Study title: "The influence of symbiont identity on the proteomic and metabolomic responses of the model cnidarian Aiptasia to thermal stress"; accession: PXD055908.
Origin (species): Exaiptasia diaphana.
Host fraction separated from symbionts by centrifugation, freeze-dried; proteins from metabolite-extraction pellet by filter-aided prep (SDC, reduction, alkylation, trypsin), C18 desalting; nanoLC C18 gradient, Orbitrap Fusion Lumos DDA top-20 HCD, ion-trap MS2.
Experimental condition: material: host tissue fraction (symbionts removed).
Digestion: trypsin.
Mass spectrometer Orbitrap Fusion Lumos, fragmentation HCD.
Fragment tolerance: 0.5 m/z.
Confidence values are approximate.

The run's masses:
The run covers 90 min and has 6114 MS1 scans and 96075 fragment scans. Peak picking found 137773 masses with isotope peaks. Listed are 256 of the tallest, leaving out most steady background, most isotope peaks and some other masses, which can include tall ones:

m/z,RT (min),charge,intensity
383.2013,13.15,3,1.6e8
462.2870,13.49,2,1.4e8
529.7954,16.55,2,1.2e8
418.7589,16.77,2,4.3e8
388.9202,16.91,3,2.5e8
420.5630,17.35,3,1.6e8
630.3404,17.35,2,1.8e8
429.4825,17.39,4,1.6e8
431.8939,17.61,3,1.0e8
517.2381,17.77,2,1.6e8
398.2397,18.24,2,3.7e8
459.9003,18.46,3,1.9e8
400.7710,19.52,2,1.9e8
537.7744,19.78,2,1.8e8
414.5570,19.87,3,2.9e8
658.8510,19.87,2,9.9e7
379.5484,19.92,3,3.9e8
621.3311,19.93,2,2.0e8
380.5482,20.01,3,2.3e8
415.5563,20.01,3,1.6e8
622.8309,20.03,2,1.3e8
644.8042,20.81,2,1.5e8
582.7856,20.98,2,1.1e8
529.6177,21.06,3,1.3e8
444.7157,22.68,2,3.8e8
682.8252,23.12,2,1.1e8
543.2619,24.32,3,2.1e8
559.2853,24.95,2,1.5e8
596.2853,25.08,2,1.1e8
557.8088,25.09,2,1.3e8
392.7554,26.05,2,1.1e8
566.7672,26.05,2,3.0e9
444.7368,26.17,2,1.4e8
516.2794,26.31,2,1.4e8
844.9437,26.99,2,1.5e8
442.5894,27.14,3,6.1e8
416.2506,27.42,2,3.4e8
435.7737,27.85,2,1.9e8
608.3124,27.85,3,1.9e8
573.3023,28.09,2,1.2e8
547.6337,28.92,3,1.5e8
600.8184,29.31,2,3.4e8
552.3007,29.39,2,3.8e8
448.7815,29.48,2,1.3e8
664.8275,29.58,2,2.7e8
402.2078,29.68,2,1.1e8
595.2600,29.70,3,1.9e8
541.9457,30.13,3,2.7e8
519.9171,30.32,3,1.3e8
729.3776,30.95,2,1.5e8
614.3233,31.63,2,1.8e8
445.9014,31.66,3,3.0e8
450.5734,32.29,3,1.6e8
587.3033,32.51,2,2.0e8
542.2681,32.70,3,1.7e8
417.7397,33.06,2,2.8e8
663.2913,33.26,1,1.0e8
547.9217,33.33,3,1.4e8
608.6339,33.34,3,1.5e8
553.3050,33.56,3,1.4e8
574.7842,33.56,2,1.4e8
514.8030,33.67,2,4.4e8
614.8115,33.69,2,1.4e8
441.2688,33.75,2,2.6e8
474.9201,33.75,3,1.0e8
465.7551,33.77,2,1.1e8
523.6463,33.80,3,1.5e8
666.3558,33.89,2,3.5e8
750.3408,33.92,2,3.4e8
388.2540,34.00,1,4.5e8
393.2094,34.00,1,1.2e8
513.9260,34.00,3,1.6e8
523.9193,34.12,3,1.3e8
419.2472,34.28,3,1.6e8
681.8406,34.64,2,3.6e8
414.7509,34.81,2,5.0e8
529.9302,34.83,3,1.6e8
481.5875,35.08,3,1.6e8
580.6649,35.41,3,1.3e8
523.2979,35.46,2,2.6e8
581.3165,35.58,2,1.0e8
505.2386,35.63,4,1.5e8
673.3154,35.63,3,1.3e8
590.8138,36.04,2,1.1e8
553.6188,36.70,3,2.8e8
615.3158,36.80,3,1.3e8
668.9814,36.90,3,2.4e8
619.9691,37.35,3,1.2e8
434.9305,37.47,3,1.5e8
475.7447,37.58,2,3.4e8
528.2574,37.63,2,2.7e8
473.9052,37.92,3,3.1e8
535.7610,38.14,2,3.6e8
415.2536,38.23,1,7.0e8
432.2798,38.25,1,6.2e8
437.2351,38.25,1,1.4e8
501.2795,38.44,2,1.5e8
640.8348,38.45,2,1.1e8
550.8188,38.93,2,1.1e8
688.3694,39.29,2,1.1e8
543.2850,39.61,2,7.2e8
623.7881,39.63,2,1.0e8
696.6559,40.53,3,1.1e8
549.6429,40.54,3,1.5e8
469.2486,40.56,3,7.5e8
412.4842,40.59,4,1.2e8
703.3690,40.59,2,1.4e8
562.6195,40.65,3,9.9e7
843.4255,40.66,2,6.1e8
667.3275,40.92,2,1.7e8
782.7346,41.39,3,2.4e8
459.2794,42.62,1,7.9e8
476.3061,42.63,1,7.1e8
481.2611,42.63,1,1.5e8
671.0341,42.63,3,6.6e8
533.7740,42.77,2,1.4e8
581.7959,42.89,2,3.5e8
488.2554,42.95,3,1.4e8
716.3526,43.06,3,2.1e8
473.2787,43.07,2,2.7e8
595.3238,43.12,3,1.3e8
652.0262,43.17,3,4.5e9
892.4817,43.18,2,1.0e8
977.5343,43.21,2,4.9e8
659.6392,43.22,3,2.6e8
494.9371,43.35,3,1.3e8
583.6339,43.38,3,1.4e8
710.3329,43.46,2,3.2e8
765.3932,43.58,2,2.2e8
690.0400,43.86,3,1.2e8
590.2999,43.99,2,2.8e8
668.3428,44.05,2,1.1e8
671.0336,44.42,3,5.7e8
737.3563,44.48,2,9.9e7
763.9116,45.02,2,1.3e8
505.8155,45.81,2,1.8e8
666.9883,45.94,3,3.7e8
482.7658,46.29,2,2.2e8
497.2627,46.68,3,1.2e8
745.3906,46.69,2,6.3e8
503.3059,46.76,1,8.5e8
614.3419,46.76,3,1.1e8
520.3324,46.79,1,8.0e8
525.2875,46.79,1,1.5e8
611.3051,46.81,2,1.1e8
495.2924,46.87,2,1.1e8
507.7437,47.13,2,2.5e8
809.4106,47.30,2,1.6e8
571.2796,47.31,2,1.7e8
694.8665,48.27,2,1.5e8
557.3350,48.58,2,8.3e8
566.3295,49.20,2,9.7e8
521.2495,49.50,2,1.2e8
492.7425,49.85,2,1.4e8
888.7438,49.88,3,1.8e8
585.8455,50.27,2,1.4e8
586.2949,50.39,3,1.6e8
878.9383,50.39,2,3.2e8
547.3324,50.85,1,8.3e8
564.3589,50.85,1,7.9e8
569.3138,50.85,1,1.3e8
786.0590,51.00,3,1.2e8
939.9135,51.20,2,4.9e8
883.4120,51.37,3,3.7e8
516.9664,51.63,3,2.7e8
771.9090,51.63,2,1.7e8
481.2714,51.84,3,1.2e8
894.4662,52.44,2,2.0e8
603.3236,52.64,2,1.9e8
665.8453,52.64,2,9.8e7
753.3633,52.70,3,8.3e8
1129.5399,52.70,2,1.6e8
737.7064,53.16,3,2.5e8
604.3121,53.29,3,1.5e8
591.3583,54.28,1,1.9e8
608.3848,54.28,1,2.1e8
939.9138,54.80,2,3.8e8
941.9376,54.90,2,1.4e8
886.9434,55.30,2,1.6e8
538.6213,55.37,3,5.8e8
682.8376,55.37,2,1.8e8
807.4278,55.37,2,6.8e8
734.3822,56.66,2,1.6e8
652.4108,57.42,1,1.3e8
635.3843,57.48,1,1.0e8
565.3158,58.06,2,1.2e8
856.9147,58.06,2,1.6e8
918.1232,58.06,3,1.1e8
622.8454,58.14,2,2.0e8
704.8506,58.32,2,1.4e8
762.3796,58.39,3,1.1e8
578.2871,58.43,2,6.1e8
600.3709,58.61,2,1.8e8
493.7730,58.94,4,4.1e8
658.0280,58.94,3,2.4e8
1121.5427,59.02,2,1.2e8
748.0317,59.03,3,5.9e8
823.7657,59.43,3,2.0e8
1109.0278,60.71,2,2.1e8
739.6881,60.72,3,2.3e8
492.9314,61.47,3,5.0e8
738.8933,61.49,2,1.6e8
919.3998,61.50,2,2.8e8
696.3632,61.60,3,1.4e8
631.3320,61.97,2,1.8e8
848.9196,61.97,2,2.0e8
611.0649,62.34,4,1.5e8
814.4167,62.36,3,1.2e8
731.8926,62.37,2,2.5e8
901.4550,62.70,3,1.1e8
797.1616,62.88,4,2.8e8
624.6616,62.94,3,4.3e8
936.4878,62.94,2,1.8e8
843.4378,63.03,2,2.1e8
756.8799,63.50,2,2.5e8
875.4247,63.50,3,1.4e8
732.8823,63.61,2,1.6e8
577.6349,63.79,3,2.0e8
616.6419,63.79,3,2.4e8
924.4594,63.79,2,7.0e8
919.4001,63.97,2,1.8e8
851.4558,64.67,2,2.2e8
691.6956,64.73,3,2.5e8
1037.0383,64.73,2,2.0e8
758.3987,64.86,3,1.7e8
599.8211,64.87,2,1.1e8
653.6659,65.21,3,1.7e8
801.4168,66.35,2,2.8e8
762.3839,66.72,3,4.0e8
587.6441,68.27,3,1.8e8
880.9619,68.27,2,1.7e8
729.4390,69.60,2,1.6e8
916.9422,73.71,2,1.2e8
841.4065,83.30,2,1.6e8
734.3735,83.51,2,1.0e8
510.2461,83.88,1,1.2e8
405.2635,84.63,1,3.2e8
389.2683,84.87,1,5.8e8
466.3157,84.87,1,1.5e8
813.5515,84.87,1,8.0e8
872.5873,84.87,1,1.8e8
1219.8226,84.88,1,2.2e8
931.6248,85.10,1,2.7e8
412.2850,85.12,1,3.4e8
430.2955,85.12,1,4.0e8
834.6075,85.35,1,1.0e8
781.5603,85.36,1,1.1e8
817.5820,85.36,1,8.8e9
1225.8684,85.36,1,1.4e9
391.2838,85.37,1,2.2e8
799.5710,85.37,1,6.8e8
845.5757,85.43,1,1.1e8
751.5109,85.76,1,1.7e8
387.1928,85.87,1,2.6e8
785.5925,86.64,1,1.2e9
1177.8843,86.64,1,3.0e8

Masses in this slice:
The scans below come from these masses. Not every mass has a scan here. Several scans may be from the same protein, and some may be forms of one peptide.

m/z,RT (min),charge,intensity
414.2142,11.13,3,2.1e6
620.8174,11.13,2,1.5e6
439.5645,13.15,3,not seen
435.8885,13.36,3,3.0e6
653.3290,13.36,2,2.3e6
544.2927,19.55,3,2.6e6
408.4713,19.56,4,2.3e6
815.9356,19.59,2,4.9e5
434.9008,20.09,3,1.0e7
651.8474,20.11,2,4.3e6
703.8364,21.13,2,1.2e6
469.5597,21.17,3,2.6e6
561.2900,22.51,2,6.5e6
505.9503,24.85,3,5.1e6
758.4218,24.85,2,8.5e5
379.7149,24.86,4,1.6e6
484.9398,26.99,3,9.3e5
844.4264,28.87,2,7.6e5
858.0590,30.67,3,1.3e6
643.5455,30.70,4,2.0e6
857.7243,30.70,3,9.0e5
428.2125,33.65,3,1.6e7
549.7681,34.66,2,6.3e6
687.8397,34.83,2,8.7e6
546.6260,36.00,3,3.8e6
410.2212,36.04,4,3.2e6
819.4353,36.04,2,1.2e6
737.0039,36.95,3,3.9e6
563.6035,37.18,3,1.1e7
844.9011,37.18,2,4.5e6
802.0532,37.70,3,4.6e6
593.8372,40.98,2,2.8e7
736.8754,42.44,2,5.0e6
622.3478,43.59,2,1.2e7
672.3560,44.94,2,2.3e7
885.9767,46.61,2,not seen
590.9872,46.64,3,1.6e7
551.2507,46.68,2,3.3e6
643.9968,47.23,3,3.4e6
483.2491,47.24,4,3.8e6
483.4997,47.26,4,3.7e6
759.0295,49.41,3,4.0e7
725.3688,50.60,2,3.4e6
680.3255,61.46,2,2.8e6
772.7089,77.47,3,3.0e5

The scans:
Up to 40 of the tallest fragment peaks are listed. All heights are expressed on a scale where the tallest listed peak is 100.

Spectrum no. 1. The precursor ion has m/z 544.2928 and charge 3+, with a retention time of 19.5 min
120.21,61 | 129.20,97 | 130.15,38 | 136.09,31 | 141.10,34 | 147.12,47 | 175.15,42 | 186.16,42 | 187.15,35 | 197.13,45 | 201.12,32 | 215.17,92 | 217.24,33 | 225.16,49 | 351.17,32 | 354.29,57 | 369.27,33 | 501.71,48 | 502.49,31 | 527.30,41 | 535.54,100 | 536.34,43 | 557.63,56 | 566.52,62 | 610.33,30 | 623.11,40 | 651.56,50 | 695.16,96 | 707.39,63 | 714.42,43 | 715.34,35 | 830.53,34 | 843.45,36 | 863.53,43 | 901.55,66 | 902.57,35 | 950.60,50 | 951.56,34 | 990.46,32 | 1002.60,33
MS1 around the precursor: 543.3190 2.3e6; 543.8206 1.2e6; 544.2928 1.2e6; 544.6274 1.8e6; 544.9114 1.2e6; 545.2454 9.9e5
Assignment: ELSGLEAENDGLKKK
Confidence: fairly high
Source protein: Uncharacterized protein (A0A913XCH2)
Identified fragments:
y1: 147.12
y9: 1002.60
y10 2+: 566.52
y11 2+: 623.11
y12 2+: 651.56
y13 2+: 695.16
b7 2+: 351.17
a2: 215.17
y9 2+ or y14 3+: 501.71

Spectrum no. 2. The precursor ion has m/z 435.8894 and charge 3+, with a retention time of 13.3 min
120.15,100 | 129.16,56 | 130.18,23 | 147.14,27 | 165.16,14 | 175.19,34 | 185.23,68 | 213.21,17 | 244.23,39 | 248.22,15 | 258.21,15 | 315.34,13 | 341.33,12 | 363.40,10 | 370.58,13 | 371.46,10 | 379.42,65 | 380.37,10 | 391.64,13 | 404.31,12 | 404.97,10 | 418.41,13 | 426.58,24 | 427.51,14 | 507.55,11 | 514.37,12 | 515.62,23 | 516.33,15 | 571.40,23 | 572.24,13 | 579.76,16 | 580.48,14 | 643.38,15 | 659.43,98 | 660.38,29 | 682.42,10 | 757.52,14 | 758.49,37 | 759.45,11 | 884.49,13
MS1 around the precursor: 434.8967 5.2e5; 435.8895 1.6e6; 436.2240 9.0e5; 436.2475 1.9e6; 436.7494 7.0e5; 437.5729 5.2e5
Assignment: FQDRENQLQK
Confidence: high
Source protein: Uncharacterized protein (A0A913XCH2)
Identified fragments:
y1: 147.14
y8 2+: 515.62
y9 2+: 579.76
b9 2+: 580.48
y1-H2O: 129.16
a2: 248.22
b2-H2O or y2-NH3: 258.21
y4 or b8 2+: 516.33
F immonium: 120.15

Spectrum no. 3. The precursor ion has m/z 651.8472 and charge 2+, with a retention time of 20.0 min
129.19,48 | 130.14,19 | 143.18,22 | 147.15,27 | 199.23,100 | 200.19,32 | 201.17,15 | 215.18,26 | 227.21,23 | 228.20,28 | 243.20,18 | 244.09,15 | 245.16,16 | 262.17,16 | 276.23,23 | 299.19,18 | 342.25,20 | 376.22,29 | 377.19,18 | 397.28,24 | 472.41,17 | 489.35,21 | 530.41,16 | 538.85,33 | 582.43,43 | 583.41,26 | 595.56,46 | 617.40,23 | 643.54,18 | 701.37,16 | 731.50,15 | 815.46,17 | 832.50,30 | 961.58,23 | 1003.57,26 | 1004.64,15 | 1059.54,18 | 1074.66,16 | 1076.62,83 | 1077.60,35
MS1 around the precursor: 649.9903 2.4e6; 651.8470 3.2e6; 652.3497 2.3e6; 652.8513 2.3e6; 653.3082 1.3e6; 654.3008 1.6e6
Assignment: LLDETNKLNDK
Confidence: high
Source protein: Uncharacterized protein (A0A913XCH2)
Identified fragments:
y1: 147.15
y2: 262.17
y3: 376.22
y4: 489.35
y5: 617.40
y6: 731.50
y7: 832.50
y8: 961.58
y9: 1076.62
y9 2+: 538.85
y10 2+: 595.56
b2: 227.21
b3: 342.25
y1-H2O: 129.19
y2-NH3: 245.16
y7-NH3: 815.46
y9-NH3: 1059.54
a2: 199.23
y8-H2O 2+ or y4-NH3: 472.41
y9 M+1: 1077.60

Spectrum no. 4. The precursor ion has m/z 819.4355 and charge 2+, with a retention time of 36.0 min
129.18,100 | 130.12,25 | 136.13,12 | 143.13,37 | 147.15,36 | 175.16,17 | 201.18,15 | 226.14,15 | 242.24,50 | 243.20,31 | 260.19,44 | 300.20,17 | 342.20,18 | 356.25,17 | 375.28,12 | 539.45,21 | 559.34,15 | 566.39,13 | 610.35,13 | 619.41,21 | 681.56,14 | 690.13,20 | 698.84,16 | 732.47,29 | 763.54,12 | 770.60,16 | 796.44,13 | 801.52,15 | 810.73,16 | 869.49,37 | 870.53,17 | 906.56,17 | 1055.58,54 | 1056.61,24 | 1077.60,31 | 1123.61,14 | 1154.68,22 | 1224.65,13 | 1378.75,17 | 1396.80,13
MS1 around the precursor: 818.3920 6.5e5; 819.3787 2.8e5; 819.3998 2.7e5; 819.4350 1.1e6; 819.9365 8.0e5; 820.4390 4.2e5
Assignment: LKNQVWHLEDDLK
Confidence: high
Source protein: Uncharacterized protein (A0A913XCH2)
Identified fragments:
y1: 147.15
y2: 260.19
y3: 375.28
y5: 619.41
y6: 732.47
y7: 869.49
y8: 1055.58
y9: 1154.68
y11: 1396.80
y11 2+: 698.84
b2: 242.24
b3: 356.25
b7: 906.56
b11: 1378.75
y1-H2O: 129.18
b5-NH3: 566.39
b11 2+ or y11-H2O 2+: 690.13
prec-H2O 2+: 810.73
y7 M+1: 870.53
y8 M+1: 1056.61

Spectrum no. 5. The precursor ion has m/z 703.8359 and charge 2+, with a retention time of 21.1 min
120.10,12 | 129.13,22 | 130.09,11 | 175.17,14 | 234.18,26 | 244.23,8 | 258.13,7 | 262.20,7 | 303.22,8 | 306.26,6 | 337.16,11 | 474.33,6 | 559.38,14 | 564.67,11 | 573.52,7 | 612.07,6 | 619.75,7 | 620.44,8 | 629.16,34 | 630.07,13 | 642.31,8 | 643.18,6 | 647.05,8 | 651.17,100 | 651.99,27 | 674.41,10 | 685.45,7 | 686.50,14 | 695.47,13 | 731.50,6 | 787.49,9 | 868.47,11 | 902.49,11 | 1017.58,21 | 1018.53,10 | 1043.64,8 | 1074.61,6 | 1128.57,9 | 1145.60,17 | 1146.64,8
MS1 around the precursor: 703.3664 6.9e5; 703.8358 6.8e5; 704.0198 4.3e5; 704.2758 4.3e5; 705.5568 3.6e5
Assignment: NFQDDLDQKQR
Confidence: high
Source protein: Uncharacterized protein (A0A913XCH2)
Identified fragments:
y1: 175.17
y2: 303.22
y4: 559.38
y5: 674.41
y6: 787.49
y7: 902.49
y8: 1017.58
y9: 1145.60
y9 2+: 573.52
y10 2+: 647.05
b2: 262.20
b5: 620.44
y9-NH3: 1128.57
b2-H2O: 244.23
a2: 234.18
F immonium: 120.10
y8 M+1: 1018.53
y9 M+1: 1146.64

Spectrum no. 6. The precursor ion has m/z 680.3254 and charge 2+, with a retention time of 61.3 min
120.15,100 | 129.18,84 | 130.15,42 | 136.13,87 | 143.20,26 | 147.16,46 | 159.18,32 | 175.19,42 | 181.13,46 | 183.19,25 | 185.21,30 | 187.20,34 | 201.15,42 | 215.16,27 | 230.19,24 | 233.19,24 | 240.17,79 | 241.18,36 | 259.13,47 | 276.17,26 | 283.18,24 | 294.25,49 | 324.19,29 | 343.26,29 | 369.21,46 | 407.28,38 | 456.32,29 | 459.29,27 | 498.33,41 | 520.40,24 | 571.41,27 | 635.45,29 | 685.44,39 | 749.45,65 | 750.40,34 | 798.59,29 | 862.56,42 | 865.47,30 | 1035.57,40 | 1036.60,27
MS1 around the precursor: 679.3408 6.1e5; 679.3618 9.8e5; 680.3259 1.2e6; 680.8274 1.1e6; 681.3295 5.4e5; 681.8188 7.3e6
Assignment: [Gln->pyro-Glu]-QQEEINDLLM[Oxidation]K
Confidence: high
Source protein: Uncharacterized protein (A0A913XCH2)
Identified fragments:
y1: 147.16
y2: 294.25
y3: 407.28
y4: 520.40
y5: 635.45
y6: 749.45
y7: 862.56
b2: 240.17
b3: 369.21
b4: 498.33
y1-H2O: 129.18
y2-H2O: 276.17
y6 M+1: 750.40

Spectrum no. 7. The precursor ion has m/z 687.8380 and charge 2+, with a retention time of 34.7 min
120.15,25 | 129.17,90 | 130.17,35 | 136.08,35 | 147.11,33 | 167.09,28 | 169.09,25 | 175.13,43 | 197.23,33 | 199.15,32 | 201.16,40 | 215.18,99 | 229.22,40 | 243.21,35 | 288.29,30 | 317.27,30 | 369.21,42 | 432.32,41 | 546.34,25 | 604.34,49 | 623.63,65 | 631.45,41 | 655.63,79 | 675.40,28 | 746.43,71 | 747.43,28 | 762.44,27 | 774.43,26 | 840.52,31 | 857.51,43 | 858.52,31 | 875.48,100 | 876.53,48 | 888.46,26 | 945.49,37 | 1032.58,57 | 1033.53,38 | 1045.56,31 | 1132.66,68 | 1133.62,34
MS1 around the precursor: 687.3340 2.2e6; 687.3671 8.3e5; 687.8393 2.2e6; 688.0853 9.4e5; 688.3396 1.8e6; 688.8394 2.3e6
Assignment: ELSGLEAENDGLK
Confidence: high
Source protein: Uncharacterized protein (A0A913XCH2)
Identified fragments:
y1: 147.11
y3: 317.27
y4: 432.32
y5: 546.34
y6: 675.40
y7: 746.43
y8: 875.48
y10: 1045.56
y11: 1132.66
y12 2+: 623.63
b2: 243.21
y1-H2O: 129.17
b4-H2O: 369.21
a2: 215.18
y7 M+1: 747.43
y8 M+1: 876.53
y11 M+1: 1133.62

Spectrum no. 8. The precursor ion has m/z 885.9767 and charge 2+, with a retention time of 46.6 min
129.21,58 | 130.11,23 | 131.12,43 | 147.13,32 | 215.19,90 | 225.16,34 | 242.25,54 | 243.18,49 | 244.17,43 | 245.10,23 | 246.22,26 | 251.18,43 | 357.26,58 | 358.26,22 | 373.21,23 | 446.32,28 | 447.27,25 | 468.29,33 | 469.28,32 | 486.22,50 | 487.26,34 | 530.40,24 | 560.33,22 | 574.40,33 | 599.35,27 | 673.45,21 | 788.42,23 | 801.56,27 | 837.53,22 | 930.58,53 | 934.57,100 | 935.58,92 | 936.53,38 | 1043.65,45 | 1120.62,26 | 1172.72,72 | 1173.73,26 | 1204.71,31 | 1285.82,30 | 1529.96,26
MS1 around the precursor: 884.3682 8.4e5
Assignment: LQDEIEIENLKAEVK
Confidence: high
Source protein: Uncharacterized protein (A0A913XCH2)
Identified fragments:
y1: 147.13
y2: 246.22
y4: 446.32
y5: 574.40
y7: 801.56
y8: 930.58
y9: 1043.65
y10: 1172.72
y11: 1285.82
y13: 1529.96
b2: 242.25
b3: 357.26
b4: 486.22
b5: 599.35
y1-H2O: 129.21
b2-NH3: 225.16
b4-H2O: 468.29
y10 M+1: 1173.73

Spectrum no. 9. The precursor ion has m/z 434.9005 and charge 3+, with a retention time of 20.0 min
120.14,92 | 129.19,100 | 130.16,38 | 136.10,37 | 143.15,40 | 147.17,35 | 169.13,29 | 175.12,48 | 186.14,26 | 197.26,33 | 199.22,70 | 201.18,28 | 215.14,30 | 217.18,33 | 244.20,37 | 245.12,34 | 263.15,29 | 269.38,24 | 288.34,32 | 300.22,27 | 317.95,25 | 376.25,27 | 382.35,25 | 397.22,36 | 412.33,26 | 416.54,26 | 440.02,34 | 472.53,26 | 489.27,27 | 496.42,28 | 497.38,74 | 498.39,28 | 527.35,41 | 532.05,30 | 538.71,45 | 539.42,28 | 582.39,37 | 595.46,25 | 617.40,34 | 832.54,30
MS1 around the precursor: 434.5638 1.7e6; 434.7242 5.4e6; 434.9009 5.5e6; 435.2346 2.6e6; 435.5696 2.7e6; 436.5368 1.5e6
The same neutral mass as scan 3, at another charge and at about the same time. The peaks in common include scan 3's y1, y3, y4, y5, y7, y9 2+ and y10 2+.
Assignment: LLDETNKLNDK
Confidence: high
Source protein: Uncharacterized protein (A0A913XCH2)
Identified fragments:
y1: 147.17
y3: 376.25
y4: 489.27
y5: 617.40
y7: 832.54
y9 2+: 538.71
y10 2+: 595.46
y1-H2O: 129.19
y5-H2O 2+: 300.22
a2: 199.22

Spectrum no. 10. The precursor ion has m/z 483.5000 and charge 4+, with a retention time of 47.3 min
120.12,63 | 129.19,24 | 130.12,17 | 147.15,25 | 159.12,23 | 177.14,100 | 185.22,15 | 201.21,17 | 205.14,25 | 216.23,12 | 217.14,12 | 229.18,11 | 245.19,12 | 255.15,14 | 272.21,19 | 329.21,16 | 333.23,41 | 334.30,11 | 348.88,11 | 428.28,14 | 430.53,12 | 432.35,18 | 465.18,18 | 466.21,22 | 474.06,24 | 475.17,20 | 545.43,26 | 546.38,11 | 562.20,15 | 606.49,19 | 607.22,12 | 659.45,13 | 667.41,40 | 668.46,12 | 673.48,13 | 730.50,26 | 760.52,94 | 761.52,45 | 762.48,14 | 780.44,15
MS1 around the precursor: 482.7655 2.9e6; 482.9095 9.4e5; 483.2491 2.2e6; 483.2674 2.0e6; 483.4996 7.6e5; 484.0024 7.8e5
Assignment: IDELKEDLDEAENRIK with an M+1 precursor
Confidence: fairly high
Source protein: Uncharacterized protein (A0A913XCH2)
Identified fragments:
y1: 147.15
y5: 659.45
y7 2+: 430.53
y15 3+: 606.49
b2: 229.18
y1-H2O: 129.19
a2: 201.21
y6 or y12 2+: 730.50

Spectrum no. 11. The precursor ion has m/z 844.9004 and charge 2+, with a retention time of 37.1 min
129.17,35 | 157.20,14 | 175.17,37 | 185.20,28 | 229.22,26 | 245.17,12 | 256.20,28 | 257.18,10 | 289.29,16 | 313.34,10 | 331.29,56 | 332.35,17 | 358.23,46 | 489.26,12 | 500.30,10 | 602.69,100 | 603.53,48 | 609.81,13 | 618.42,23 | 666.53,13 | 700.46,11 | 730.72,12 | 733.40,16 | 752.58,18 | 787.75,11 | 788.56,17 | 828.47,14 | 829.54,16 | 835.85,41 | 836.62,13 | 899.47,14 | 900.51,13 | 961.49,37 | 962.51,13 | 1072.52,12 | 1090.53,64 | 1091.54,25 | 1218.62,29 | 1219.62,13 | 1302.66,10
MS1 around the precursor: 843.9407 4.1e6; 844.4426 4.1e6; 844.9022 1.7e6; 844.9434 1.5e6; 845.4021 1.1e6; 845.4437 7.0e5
Assignment: IDELKEDLDEAENR
Confidence: high
Source protein: Uncharacterized protein (A0A913XCH2)
Identified fragments:
y1: 175.17
y2: 289.29
y4: 489.26
y5: 618.42
y6: 733.40
y8: 961.49
y9: 1090.53
y10: 1218.62
y10 2+: 609.81
y11 2+: 666.53
y13 2+: 788.56
b2: 229.22
b3: 358.23
y1-H2O: 157.20
y7-H2O: 828.47
y9-H2O: 1072.52
a6: 700.46
prec-H2O 2+: 835.85
y8 M+1: 962.51
y9 M+1: 1091.54
y10 M+1: 1219.62

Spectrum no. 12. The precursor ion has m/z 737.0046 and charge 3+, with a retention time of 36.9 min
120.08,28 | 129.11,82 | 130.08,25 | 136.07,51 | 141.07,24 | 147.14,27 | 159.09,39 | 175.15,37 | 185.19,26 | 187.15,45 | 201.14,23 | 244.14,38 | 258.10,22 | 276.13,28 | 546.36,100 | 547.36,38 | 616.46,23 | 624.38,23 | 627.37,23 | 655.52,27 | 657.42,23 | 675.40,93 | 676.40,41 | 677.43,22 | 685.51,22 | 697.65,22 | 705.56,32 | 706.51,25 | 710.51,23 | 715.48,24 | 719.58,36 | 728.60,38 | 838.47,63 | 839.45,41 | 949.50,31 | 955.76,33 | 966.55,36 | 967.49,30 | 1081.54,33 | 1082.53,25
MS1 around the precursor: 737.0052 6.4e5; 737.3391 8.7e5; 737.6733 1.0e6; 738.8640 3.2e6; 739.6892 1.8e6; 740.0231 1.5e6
Assignment: GELNDNEKDLDQYEGNVTR
Confidence: high
Source protein: Uncharacterized protein (A0A913XCH2)
Identified fragments:
y1: 175.15
y2: 276.13
y5: 546.36
y6: 675.40
y7: 838.47
y8: 966.55
y9: 1081.54
y11 2+: 655.52
y12 2+: 719.58
y16 2+: 955.76
b2: 187.15
y6-H2O: 657.42
y8-NH3: 949.50
y12-H2O 2+: 710.51
a2: 159.09
Y immonium: 136.07
y5 M+1: 547.36
y6 M+1: 676.40
y7 M+1: 839.45
y9 M+1: 1082.53

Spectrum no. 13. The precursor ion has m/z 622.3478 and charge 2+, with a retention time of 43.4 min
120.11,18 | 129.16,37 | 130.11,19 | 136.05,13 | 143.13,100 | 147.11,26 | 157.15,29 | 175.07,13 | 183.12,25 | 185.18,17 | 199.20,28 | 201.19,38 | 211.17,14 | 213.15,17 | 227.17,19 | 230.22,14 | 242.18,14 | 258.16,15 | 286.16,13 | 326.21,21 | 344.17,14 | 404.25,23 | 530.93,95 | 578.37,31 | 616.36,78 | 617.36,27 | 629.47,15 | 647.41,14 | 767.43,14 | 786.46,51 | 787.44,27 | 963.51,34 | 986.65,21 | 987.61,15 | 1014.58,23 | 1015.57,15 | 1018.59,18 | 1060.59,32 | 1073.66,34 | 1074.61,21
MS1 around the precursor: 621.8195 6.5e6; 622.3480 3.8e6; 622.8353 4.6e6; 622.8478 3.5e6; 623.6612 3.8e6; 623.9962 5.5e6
Assignment: ISDLE[Carbamidomethyl]LQLQK
Confidence: very low
Next best: ISD[Carbamidomethyl]LELQLQK (very low)
Localization is not certain.
Source protein: Uncharacterized protein (A0A913XCH2), if the peptide is right
Identified fragments (top candidate):
y1: 147.11
y5: 629.47
b2: 201.19
y1-H2O: 129.16
y2-NH3: 258.16
b2-H2O: 183.12

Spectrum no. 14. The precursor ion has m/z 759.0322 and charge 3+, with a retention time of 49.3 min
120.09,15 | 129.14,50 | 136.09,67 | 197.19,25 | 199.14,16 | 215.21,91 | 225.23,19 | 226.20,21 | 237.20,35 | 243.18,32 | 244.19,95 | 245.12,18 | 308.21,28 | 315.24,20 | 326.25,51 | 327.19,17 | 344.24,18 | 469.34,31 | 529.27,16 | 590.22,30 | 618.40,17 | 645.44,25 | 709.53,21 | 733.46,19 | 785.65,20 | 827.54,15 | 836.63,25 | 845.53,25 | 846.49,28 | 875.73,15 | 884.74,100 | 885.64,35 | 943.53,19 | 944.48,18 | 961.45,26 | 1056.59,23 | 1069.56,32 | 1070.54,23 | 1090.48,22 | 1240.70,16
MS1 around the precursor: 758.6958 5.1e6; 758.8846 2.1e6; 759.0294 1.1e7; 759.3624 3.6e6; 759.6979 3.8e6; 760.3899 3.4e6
Assignment: TAEQRIDELKEDLDEAENR with an M+1 precursor
Confidence: fairly high
Source protein: Uncharacterized protein (A0A913XCH2)
Identified fragments:
y5: 618.40
y6: 733.46
y7: 846.49
y8: 961.45
y9: 1090.48
b8: 943.53
b9: 1056.59
b15-H2O 2+: 884.74

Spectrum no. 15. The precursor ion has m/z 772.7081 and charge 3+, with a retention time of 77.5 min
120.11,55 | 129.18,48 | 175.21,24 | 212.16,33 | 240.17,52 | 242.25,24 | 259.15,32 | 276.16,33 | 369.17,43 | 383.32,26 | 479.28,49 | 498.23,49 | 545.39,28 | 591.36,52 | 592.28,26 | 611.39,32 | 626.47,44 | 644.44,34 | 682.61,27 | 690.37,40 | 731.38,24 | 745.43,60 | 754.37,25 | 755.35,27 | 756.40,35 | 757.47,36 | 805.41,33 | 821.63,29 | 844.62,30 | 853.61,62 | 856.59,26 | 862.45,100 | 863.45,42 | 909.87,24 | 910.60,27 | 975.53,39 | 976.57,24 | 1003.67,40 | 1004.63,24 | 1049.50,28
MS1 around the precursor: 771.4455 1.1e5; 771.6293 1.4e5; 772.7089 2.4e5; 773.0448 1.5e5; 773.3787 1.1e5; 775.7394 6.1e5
Relative to scan 6, this peptide measures about 956.47 Da heavier. Recurring here: scan 6's b2, b3 and b4.
Assignment: [Gln->pyro-Glu]-QQEEINDLLM[Oxidation]KLGDVSNTNR
Confidence: high
Source protein: Uncharacterized protein (A0A913XCH2)
Identified fragments:
y1: 175.21
y5: 591.36
y6: 690.37
y7: 805.41
y8: 862.45
y9: 975.53
y12 2+: 682.61
y15 2+: 853.61
y16 2+: 909.87
b2: 240.17
b3: 369.17
b4: 498.23
b5: 611.39
b13 2+: 756.40
y15-H2O 2+: 844.62
b9-NH3: 1049.50
a2: 212.16
y5 M+1: 592.28
y9 M+1: 976.57

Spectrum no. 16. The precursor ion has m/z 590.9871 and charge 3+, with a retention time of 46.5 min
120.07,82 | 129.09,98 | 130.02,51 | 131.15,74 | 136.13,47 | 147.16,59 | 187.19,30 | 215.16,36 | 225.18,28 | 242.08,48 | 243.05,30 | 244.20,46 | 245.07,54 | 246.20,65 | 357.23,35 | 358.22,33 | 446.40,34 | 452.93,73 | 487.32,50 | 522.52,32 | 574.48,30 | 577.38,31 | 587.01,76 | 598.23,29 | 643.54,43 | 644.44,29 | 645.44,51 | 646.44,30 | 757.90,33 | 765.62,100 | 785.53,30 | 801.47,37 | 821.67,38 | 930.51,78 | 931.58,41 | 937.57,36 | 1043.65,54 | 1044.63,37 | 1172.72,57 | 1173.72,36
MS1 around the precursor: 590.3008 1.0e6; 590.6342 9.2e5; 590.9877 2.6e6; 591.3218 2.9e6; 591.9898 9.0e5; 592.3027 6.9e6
The same neutral mass as scan 8, at another charge and at about the same time. Recurring here: that scan's y1, y2, y4, y5, y7, y8, y9 and y10.
Assignment: LQDEIEIENLKAEVK
Confidence: high
Source protein: Uncharacterized protein (A0A913XCH2)
Identified fragments:
y1: 147.16
y2: 246.20
y4: 446.40
y5: 574.48
y7: 801.47
y8: 930.51
y9: 1043.65
y9 2+: 522.52
y10: 1172.72
y10 2+: 587.01
y11 2+: 643.54
y13 2+: 765.62
b2: 242.08
b3: 357.23
y1-H2O: 129.09
b2-NH3: 225.18
y8 M+1: 931.58
y9 M+1: 1044.63
y10 M+1: 1173.72

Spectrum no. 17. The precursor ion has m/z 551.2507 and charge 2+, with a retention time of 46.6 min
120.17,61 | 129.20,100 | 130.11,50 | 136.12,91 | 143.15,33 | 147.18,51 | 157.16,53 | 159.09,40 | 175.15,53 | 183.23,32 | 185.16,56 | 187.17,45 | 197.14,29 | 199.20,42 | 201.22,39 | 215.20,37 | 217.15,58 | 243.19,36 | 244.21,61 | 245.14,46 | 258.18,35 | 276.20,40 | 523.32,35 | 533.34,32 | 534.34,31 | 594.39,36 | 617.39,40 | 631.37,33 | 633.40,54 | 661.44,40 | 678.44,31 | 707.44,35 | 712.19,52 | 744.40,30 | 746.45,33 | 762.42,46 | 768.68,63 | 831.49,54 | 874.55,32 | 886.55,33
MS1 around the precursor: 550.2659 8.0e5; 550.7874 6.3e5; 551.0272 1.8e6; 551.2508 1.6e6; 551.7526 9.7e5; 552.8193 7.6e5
Assignment: [Gln->pyro-Glu]-QDLEDEIEK
Confidence: fairly high
Source protein: Uncharacterized protein (A0A913XCH2)
Identified fragments:
y1: 147.18
y2: 276.20
y5: 633.40
y6: 762.42
y1-H2O: 129.20
y6-H2O: 744.40
a2: 199.20

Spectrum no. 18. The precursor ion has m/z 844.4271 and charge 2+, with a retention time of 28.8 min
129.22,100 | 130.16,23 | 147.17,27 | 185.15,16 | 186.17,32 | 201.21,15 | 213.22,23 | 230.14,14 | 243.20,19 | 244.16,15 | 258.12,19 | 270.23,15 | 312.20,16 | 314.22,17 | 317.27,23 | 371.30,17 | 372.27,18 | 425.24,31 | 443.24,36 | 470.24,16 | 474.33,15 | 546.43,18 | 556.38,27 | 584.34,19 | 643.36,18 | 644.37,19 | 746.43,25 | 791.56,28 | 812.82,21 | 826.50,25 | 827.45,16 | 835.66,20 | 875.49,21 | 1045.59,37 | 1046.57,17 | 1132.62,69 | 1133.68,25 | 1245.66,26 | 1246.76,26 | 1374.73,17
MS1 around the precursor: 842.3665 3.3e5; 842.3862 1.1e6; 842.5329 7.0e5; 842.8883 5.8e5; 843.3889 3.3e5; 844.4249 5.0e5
Relative to scan 7, this peptide measures about 313.18 Da heavier. Recurring here: scan 7's y1, y3, y5, y7, y8, y10 and y11. Shifted by that mass: that scan's b2 to 556.38 (b6 here).
Assignment: AGGKELSGLEAENDGLK
Confidence: high
Source protein: Uncharacterized protein (A0A913XCH2)
Identified fragments:
y1: 147.17
y3: 317.27
y5: 546.43
y7: 746.43
y8: 875.49
y10: 1045.59
y11: 1132.62
y12: 1245.66
y13: 1374.73
b2: 129.22
b3: 186.17
b4: 314.22
b5: 443.24
b6: 556.38
b7: 643.36
y2-NH3: 243.20
b5-H2O: 425.24
prec-H2O 2+: 835.66
y10 M+1: 1046.57
y11 M+1: 1133.68

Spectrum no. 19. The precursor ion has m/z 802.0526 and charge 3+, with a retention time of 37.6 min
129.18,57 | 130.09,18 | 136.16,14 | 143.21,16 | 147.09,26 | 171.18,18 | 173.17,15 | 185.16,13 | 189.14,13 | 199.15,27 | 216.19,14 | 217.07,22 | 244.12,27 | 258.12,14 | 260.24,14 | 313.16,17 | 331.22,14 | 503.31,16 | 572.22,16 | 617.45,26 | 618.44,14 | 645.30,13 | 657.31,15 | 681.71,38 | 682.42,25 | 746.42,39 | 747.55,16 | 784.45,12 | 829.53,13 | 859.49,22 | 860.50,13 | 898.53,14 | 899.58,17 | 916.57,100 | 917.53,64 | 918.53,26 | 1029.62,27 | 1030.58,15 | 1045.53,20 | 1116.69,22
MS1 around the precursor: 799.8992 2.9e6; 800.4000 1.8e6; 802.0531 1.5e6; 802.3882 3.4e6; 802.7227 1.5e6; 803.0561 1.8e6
Assignment: TDNESLKQENESLGLENNELK
Confidence: high
Source protein: Uncharacterized protein (A0A913XCH2)
Identified fragments:
y1: 147.09
y2: 260.24
y4: 503.31
y5: 617.45
y6: 746.42
y7: 859.49
y8: 916.57
y9: 1029.62
y10: 1116.69
b2: 217.07
b3: 331.22
b9: 1045.53
y1-H2O: 129.18
b2-H2O: 199.15
b3-H2O: 313.16
a2: 189.14
b8-H2O or y8-H2O: 898.53
y8-NH3 or b8-NH3: 899.58
y5 M+1: 618.44
y6 M+1: 747.55
y7 M+1: 860.50
y8 M+1: 917.53
y9 M+1: 1030.58

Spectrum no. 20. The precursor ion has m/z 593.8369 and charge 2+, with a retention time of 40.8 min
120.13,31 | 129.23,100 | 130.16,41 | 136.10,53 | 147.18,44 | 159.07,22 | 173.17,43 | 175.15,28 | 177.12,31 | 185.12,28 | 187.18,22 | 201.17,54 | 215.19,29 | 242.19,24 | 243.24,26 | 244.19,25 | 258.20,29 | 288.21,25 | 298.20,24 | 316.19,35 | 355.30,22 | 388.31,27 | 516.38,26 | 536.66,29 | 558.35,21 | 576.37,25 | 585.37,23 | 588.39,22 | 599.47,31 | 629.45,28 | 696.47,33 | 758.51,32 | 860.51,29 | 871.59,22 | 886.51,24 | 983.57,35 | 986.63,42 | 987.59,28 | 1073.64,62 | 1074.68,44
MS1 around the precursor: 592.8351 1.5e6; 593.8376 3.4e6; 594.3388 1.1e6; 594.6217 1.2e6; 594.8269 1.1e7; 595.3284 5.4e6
Assignment: ISDLELQLQK
Confidence: high
Source protein: Uncharacterized protein (A0A913XCH2)
Identified fragments:
y1: 147.18
y3: 388.31
y4: 516.38
y5: 629.45
y6: 758.51
y7: 871.59
y8: 986.63
y9: 1073.64
b2: 201.17
b3: 316.19
b5: 558.35
y1-H2O: 129.23
y2-NH3: 258.20
b3-H2O: 298.20
a2: 173.17
a3: 288.21
y8 M+1: 987.59
y9 M+1: 1074.68

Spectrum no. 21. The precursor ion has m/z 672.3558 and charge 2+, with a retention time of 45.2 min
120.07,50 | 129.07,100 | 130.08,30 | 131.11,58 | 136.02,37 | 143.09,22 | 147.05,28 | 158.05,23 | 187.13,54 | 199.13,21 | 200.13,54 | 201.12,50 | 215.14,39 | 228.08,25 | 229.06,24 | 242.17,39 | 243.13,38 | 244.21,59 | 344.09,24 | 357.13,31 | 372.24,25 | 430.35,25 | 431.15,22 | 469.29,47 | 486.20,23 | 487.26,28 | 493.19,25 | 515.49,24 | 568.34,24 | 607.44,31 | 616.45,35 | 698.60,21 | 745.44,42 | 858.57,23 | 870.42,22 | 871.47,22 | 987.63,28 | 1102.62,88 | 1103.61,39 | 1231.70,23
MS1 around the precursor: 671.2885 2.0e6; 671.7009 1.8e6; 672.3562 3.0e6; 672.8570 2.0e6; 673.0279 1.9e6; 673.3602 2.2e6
Compared with scan 8, this peptide measures about 427.24 Da lighter. The peaks in common include scan 8's b2, b3, b4 and y1. Moved by the same mass: scan 8's y9 to 616.45 (y5 here), y10 to 745.44 (y6 here), y11 to 858.57 (y7 here), y13 to 1102.62 (y9 here).
Assignment: LQDEIEIENLK
Confidence: high
Source protein: Uncharacterized protein (A0A913XCH2)
Identified fragments:
y1: 147.05
y5: 616.45
y6: 745.44
y7: 858.57
y8: 987.63
y9: 1102.62
b2: 242.17
b3: 357.13
b4: 486.20
y1-H2O: 129.07
b4-NH3: 469.29
y9 M+1: 1103.61

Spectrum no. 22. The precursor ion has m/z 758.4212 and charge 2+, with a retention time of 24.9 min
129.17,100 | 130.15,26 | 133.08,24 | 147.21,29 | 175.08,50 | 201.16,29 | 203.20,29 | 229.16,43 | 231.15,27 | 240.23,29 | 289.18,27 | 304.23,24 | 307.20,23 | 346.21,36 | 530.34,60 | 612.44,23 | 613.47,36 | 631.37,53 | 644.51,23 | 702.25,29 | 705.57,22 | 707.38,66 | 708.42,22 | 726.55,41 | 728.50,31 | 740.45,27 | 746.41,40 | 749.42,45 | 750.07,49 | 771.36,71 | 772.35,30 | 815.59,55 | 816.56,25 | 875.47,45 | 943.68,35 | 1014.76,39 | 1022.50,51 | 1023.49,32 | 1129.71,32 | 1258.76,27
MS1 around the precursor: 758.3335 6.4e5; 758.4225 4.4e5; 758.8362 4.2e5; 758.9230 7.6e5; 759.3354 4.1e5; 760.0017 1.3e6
Assignment: EKEDAKSDVLILR
Confidence: high
Source protein: Uncharacterized protein (A0A913XCH2)
Identified fragments:
y1: 175.08
y5: 613.47
y6: 728.50
y7: 815.59
y8: 943.68
y9: 1014.76
y10: 1129.71
y11: 1258.76
b2-H2O: 240.23
b7-NH3: 771.36
prec-H2O 2+: 749.42
b7-NH3 M+1: 772.35
y7 M+1: 816.56

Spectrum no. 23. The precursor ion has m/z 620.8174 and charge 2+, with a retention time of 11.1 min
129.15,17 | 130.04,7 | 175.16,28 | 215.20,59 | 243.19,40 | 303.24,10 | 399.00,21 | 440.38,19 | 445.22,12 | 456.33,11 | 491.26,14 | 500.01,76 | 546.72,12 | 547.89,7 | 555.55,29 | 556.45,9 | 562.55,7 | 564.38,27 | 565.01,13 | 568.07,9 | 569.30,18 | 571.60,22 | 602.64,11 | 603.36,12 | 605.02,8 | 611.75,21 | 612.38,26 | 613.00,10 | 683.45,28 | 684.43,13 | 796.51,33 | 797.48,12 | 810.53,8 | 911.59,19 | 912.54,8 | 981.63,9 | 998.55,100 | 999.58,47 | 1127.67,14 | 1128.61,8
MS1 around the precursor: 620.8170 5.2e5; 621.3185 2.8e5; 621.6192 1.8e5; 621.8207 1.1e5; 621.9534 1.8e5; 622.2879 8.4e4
Assignment: LESDLNEHKR
Confidence: high
Source protein: Uncharacterized protein (A0A913XCH2)
Identified fragments:
y1: 175.16
y2: 303.24
y3: 440.38
y4: 569.30
y5: 683.45
y6: 796.51
y6 2+: 399.00
y7: 911.59
y7 2+: 456.33
y8: 998.55
y8 2+: 500.01
y9: 1127.67
y9 2+: 564.38
b2: 243.19
b4: 445.22
y8-NH3: 981.63
a2: 215.20
prec-H2O 2+: 611.75
y5 M+1: 684.43
y6 M+1: 797.48
y7 M+1: 912.54
y8 M+1: 999.58
y9 M+1: 1128.61

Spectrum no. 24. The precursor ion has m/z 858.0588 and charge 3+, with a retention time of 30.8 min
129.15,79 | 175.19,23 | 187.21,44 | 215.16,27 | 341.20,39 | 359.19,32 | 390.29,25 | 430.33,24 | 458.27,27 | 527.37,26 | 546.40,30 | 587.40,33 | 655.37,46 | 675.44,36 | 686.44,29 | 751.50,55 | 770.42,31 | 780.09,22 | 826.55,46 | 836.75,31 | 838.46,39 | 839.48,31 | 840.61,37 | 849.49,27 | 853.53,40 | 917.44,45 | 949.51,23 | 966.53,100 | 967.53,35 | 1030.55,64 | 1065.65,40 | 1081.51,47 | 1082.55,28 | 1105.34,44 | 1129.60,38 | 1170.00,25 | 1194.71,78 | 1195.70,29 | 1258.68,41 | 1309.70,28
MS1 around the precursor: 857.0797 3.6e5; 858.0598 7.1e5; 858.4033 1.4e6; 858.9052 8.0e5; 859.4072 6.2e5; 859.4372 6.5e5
Assignment: SM[Oxidation]KGELNDNEKDLDQYEGNVTR with an M+1 precursor
Confidence: fairly high
Source protein: Uncharacterized protein (A0A913XCH2)
Identified fragments:
y1: 175.19
y5: 546.40
y6: 675.44
y7: 838.46
y8: 966.53
y9: 1081.51
y10: 1194.71
y11: 1309.70
y11 2+: 655.37
y19 2+: 1105.34
y20 3+: 780.09
y8 M+1: 967.53
y9 M+1: 1082.55
y10 M+1: 1195.70

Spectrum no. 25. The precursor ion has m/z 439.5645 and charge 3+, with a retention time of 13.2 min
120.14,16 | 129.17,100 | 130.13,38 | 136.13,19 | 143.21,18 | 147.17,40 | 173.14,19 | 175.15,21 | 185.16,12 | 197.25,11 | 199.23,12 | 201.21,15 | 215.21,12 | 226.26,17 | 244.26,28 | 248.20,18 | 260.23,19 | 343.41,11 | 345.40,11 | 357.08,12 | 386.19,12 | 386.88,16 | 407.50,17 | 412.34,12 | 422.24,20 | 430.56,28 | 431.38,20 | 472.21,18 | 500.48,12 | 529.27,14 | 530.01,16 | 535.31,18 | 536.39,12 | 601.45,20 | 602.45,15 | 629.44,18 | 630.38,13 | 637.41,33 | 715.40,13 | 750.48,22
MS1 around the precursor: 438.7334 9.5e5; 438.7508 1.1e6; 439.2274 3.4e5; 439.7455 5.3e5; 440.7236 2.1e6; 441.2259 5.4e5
Assignment: DRAEENVKDLK
Confidence: fairly high
Source protein: Uncharacterized protein (A0A913XCH2)
Identified fragments:
y1: 147.17
y2: 260.23
b4: 472.21
b6: 715.40
b9 2+: 529.27
y1-H2O: 129.17
a2: 244.26
y10 2+ or b5: 601.45

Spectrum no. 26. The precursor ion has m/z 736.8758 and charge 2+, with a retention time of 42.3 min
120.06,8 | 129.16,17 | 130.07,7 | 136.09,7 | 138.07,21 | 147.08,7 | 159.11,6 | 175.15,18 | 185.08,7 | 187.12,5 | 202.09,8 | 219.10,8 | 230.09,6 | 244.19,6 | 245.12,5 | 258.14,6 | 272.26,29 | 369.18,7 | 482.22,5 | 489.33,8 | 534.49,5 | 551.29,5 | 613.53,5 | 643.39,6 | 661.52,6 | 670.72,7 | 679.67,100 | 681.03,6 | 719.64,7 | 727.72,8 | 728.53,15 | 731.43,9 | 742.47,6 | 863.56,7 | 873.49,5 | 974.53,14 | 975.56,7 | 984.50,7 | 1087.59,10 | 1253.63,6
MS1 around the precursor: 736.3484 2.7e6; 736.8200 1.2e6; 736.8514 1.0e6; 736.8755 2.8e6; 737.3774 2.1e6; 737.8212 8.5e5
Assignment: DNRINELENSLR
Confidence: high
Source protein: Uncharacterized protein (A0A913XCH2)
Identified fragments:
y1: 175.15
y4: 489.33
y6: 731.43
y8: 974.53
y9: 1087.59
y11 2+: 679.67
b2: 230.09
b6: 742.47
b8: 984.50
b3-NH3: 369.18
b4-NH3: 482.22
a2: 202.09
prec-H2O 2+: 727.72
y8 M+1: 975.56

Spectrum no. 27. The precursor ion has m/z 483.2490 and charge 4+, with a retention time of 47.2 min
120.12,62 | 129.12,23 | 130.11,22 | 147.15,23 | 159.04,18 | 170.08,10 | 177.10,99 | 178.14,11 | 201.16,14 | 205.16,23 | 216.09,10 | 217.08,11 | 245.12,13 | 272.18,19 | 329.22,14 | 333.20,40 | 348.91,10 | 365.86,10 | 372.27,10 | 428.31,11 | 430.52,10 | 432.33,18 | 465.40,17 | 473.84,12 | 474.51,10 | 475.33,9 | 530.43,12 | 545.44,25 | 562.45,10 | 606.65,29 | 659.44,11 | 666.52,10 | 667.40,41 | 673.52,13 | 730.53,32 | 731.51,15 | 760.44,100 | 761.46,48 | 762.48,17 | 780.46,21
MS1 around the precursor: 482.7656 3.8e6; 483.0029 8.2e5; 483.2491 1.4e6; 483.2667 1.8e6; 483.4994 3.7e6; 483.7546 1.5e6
Assignment: IDELKEDLDEAENRIK
Confidence: high
Source protein: Uncharacterized protein (A0A913XCH2)
Identified fragments:
y1: 147.15
y4: 530.43
y5: 659.44
y6 2+: 365.86
y7 2+: 430.52
y11 2+: 666.52
y15 3+: 606.65
y1-H2O: 129.12
a2: 201.16
y6 or y12 2+: 730.53

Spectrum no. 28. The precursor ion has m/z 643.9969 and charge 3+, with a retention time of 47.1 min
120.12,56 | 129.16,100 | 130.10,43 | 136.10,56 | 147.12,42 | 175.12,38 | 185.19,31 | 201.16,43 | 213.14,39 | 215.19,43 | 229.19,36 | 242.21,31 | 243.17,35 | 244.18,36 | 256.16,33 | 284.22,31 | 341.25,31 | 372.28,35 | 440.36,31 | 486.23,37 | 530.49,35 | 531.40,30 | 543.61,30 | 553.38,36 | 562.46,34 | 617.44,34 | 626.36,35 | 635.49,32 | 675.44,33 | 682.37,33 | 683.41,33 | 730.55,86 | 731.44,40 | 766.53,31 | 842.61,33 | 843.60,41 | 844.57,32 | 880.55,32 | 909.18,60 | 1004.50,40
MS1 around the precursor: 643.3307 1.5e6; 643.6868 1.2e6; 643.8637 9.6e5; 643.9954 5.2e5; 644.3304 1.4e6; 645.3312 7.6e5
Relative to scan 11, this peptide measures about 241.18 Da heavier. Recurring here: that scan's b2. Moved by the same mass, divided by the ion's charge: that scan's y2 to 530.49 (y4 here), y4 to 730.55 (y6 here), y13 2+ to 909.18 (y15 2+ here).
Assignment: IDELKEDLDEAENRIK
Confidence: fairly high
Source protein: Uncharacterized protein (A0A913XCH2)
Identified fragments:
y1: 147.12
y4: 530.49
y6: 730.55
y15 2+: 909.18
b2: 229.19
b7: 843.60
y1-H2O: 129.16
a2: 201.16
y6 M+1: 731.44

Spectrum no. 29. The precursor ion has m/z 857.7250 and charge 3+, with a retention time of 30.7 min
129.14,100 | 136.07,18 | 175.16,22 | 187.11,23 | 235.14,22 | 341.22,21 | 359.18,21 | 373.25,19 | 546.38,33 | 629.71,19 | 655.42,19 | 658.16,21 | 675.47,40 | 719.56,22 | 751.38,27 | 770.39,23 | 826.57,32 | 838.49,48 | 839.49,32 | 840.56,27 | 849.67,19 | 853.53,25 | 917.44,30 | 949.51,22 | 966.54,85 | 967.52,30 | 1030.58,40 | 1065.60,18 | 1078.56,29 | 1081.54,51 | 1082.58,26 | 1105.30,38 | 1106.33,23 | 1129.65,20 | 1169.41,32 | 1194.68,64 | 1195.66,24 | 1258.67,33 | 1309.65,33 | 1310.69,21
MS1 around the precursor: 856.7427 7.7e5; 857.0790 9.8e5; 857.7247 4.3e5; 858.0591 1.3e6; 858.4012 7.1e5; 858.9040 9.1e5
Relative to scan 12, the neutral mass is about 362.16 Da heavier. Recurring here: scan 12's y1, y5, y6, y7, y8, y9, y11 2+ and y12 2+.
Assignment: SM[Oxidation]KGELNDNEKDLDQYEGNVTR
Confidence: high
Source protein: Uncharacterized protein (A0A913XCH2)
Identified fragments:
y1: 175.16
y5: 546.38
y6: 675.47
y7: 838.49
y8: 966.54
y9: 1081.54
y10: 1194.68
y11: 1309.65
y11 2+: 655.42
y12 2+: 719.56
y19 2+: 1105.30
y20 2+: 1169.41
b2: 235.14
Y immonium: 136.07
y7 M+1: 839.49
y8 M+1: 967.52
y9 M+1: 1082.58
y10 M+1: 1195.66
y11 M+1: 1310.69

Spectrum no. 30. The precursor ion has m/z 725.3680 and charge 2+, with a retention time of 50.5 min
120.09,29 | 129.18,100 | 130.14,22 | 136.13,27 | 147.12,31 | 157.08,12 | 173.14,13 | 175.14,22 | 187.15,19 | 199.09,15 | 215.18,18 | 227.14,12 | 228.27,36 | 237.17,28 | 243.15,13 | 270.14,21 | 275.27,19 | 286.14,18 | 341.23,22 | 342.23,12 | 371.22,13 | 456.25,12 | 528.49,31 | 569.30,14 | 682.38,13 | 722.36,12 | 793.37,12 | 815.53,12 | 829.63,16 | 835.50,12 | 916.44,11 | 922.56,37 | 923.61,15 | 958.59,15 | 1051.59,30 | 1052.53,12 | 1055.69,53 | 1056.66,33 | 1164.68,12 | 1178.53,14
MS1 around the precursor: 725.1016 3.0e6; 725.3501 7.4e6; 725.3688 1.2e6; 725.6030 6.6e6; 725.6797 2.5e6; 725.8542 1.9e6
Assignment: VGELESSFQNALR
Confidence: fairly high
Source protein: Uncharacterized protein (A0A913XCH2)
Identified fragments:
y1: 175.14
y7: 835.50
y8: 922.56
y9: 1051.59
y10: 1164.68
b2: 157.08
b3: 286.14
b5: 528.49
y3-H2O: 341.23
y4-NH3: 456.25
a2: 129.18
a4: 371.22
F immonium: 120.09
y8 M+1: 923.61
y9 M+1: 1052.53

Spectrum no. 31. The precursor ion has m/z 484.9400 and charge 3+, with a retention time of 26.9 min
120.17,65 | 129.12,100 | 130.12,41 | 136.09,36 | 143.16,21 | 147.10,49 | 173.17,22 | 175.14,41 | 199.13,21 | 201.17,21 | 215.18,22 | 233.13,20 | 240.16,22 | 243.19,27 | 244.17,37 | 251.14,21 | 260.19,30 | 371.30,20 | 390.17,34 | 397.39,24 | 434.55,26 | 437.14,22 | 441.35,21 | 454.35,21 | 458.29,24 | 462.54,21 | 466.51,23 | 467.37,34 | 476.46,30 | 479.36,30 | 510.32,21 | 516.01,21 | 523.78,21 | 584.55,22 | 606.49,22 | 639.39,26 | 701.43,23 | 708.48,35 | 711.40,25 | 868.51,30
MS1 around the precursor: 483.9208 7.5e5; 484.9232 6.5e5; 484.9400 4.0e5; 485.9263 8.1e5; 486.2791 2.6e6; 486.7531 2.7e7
Assignment: LEKGTGDLEIHLK
Confidence: high
Source protein: Uncharacterized protein (A0A913XCH2)
Identified fragments:
y1: 147.10
y2: 260.19
y3: 397.39
y3 2+: 199.13
y4: 510.32
y5: 639.39
y7 2+: 434.55
b2: 243.19
b3: 371.30
b7: 701.43
y1-H2O: 129.12
a2: 215.18
prec-H2O 3+: 479.36

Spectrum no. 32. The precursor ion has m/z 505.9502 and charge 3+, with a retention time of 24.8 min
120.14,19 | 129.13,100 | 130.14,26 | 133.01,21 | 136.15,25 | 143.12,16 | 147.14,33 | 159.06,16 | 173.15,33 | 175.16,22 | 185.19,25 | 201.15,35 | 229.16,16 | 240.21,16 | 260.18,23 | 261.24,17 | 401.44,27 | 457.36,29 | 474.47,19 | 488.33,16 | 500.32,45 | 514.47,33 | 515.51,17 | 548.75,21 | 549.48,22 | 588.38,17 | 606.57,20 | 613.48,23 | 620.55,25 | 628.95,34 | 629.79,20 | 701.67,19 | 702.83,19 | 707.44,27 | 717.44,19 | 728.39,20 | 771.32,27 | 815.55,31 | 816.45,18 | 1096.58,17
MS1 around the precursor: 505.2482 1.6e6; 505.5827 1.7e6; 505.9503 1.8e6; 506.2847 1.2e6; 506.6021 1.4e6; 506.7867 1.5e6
Same neutral mass as scan 22, at another charge and at about the same time. Recurring here: that scan's y1, y5, y6 and y7.
Assignment: EKEDAKSDVLILR
Confidence: high
Source protein: Uncharacterized protein (A0A913XCH2)
Identified fragments:
y1: 175.16
y3: 401.44
y3 2+: 201.15
y4: 514.47
y5: 613.48
y6: 728.39
y7: 815.55
b2-H2O: 240.21
b10-H2O 2+: 549.48
prec-H2O 3+: 500.32
y7 M+1: 816.45

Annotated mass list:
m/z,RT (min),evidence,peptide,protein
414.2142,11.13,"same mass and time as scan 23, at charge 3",LESDLNEHKR,Uncharacterized protein (A0A913XCH2)
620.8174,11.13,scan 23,LESDLNEHKR,Uncharacterized protein (A0A913XCH2)
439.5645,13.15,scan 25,DRAEENVKDLK,Uncharacterized protein (A0A913XCH2)
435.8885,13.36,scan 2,FQDRENQLQK,Uncharacterized protein (A0A913XCH2)
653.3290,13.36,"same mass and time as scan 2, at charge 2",FQDRENQLQK,Uncharacterized protein (A0A913XCH2)
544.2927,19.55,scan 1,ELSGLEAENDGLKKK,Uncharacterized protein (A0A913XCH2)
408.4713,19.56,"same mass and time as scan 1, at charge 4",ELSGLEAENDGLKKK,Uncharacterized protein (A0A913XCH2)
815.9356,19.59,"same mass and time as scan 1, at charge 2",ELSGLEAENDGLKKK,Uncharacterized protein (A0A913XCH2)
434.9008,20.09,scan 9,LLDETNKLNDK,Uncharacterized protein (A0A913XCH2)
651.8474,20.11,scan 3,LLDETNKLNDK,Uncharacterized protein (A0A913XCH2)
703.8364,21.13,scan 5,NFQDDLDQKQR,Uncharacterized protein (A0A913XCH2)
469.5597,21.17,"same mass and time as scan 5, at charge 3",NFQDDLDQKQR,Uncharacterized protein (A0A913XCH2)
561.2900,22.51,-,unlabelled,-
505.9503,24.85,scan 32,EKEDAKSDVLILR,Uncharacterized protein (A0A913XCH2)
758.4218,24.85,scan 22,EKEDAKSDVLILR,Uncharacterized protein (A0A913XCH2)
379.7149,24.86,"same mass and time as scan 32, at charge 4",EKEDAKSDVLILR,Uncharacterized protein (A0A913XCH2)
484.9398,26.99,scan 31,LEKGTGDLEIHLK,Uncharacterized protein (A0A913XCH2)
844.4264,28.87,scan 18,AGGKELSGLEAENDGLK,Uncharacterized protein (A0A913XCH2)
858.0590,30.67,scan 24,SM[Oxidation]KGELNDNEKDLDQYEGNVTR with an M+1 precursor,Uncharacterized protein (A0A913XCH2)
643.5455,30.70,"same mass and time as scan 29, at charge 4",SM[Oxidation]KGELNDNEKDLDQYEGNVTR,Uncharacterized protein (A0A913XCH2)
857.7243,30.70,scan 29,SM[Oxidation]KGELNDNEKDLDQYEGNVTR,Uncharacterized protein (A0A913XCH2)
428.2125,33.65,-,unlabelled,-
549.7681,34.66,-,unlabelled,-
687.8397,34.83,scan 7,ELSGLEAENDGLK,Uncharacterized protein (A0A913XCH2)
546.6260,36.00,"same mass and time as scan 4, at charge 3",LKNQVWHLEDDLK,Uncharacterized protein (A0A913XCH2)
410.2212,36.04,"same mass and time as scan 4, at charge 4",LKNQVWHLEDDLK,Uncharacterized protein (A0A913XCH2)
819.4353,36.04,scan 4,LKNQVWHLEDDLK,Uncharacterized protein (A0A913XCH2)
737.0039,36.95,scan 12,GELNDNEKDLDQYEGNVTR,Uncharacterized protein (A0A913XCH2)
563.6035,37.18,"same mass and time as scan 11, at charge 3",IDELKEDLDEAENR,Uncharacterized protein (A0A913XCH2)
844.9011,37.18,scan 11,IDELKEDLDEAENR,Uncharacterized protein (A0A913XCH2)
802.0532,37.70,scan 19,TDNESLKQENESLGLENNELK,Uncharacterized protein (A0A913XCH2)
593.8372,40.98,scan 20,ISDLELQLQK,Uncharacterized protein (A0A913XCH2)
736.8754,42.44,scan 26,DNRINELENSLR,Uncharacterized protein (A0A913XCH2)
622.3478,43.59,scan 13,ISDLE[Carbamidomethyl]LQLQK (only a guess),"Uncharacterized protein (A0A913XCH2), if the peptide is right"
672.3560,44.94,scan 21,LQDEIEIENLK,Uncharacterized protein (A0A913XCH2)
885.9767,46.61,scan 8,LQDEIEIENLKAEVK,Uncharacterized protein (A0A913XCH2)
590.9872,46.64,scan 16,LQDEIEIENLKAEVK,Uncharacterized protein (A0A913XCH2)
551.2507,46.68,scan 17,[Gln->pyro-Glu]-QDLEDEIEK,Uncharacterized protein (A0A913XCH2)
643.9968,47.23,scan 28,IDELKEDLDEAENRIK,Uncharacterized protein (A0A913XCH2)
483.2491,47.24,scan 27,IDELKEDLDEAENRIK,Uncharacterized protein (A0A913XCH2)
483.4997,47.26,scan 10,IDELKEDLDEAENRIK with an M+1 precursor,Uncharacterized protein (A0A913XCH2)
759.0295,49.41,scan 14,TAEQRIDELKEDLDEAENR with an M+1 precursor,Uncharacterized protein (A0A913XCH2)
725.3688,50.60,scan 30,VGELESSFQNALR,Uncharacterized protein (A0A913XCH2)
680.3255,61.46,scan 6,[Gln->pyro-Glu]-QQEEINDLLM[Oxidation]K,Uncharacterized protein (A0A913XCH2)
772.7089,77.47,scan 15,[Gln->pyro-Glu]-QQEEINDLLM[Oxidation]KLGDVSNTNR,Uncharacterized protein (A0A913XCH2)

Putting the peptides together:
- Scans 1, 2, 3, 4, 5, 6, 7, 8, 9, 10, 11, 12, 14, 15, 16, 17, 18, 19, 20, 21, 22, 23, 24, 25, 26, 27, 28, 29, 30, 31 and 32: 25 peptides of Uncharacterized protein (A0A913XCH2). These scans cover residues 2060-2085, 2091-2100, 2113-2124, 2167-2187, 2238-2250, 2262-2272, 2313-2321, 2438-2448, 2451-2461, 2497-2517, 2558-2567, 2618-2627, 2635-2673, 2702-2714 and 2742-2778 of its 3012 residues. Scan 13 may belong here too.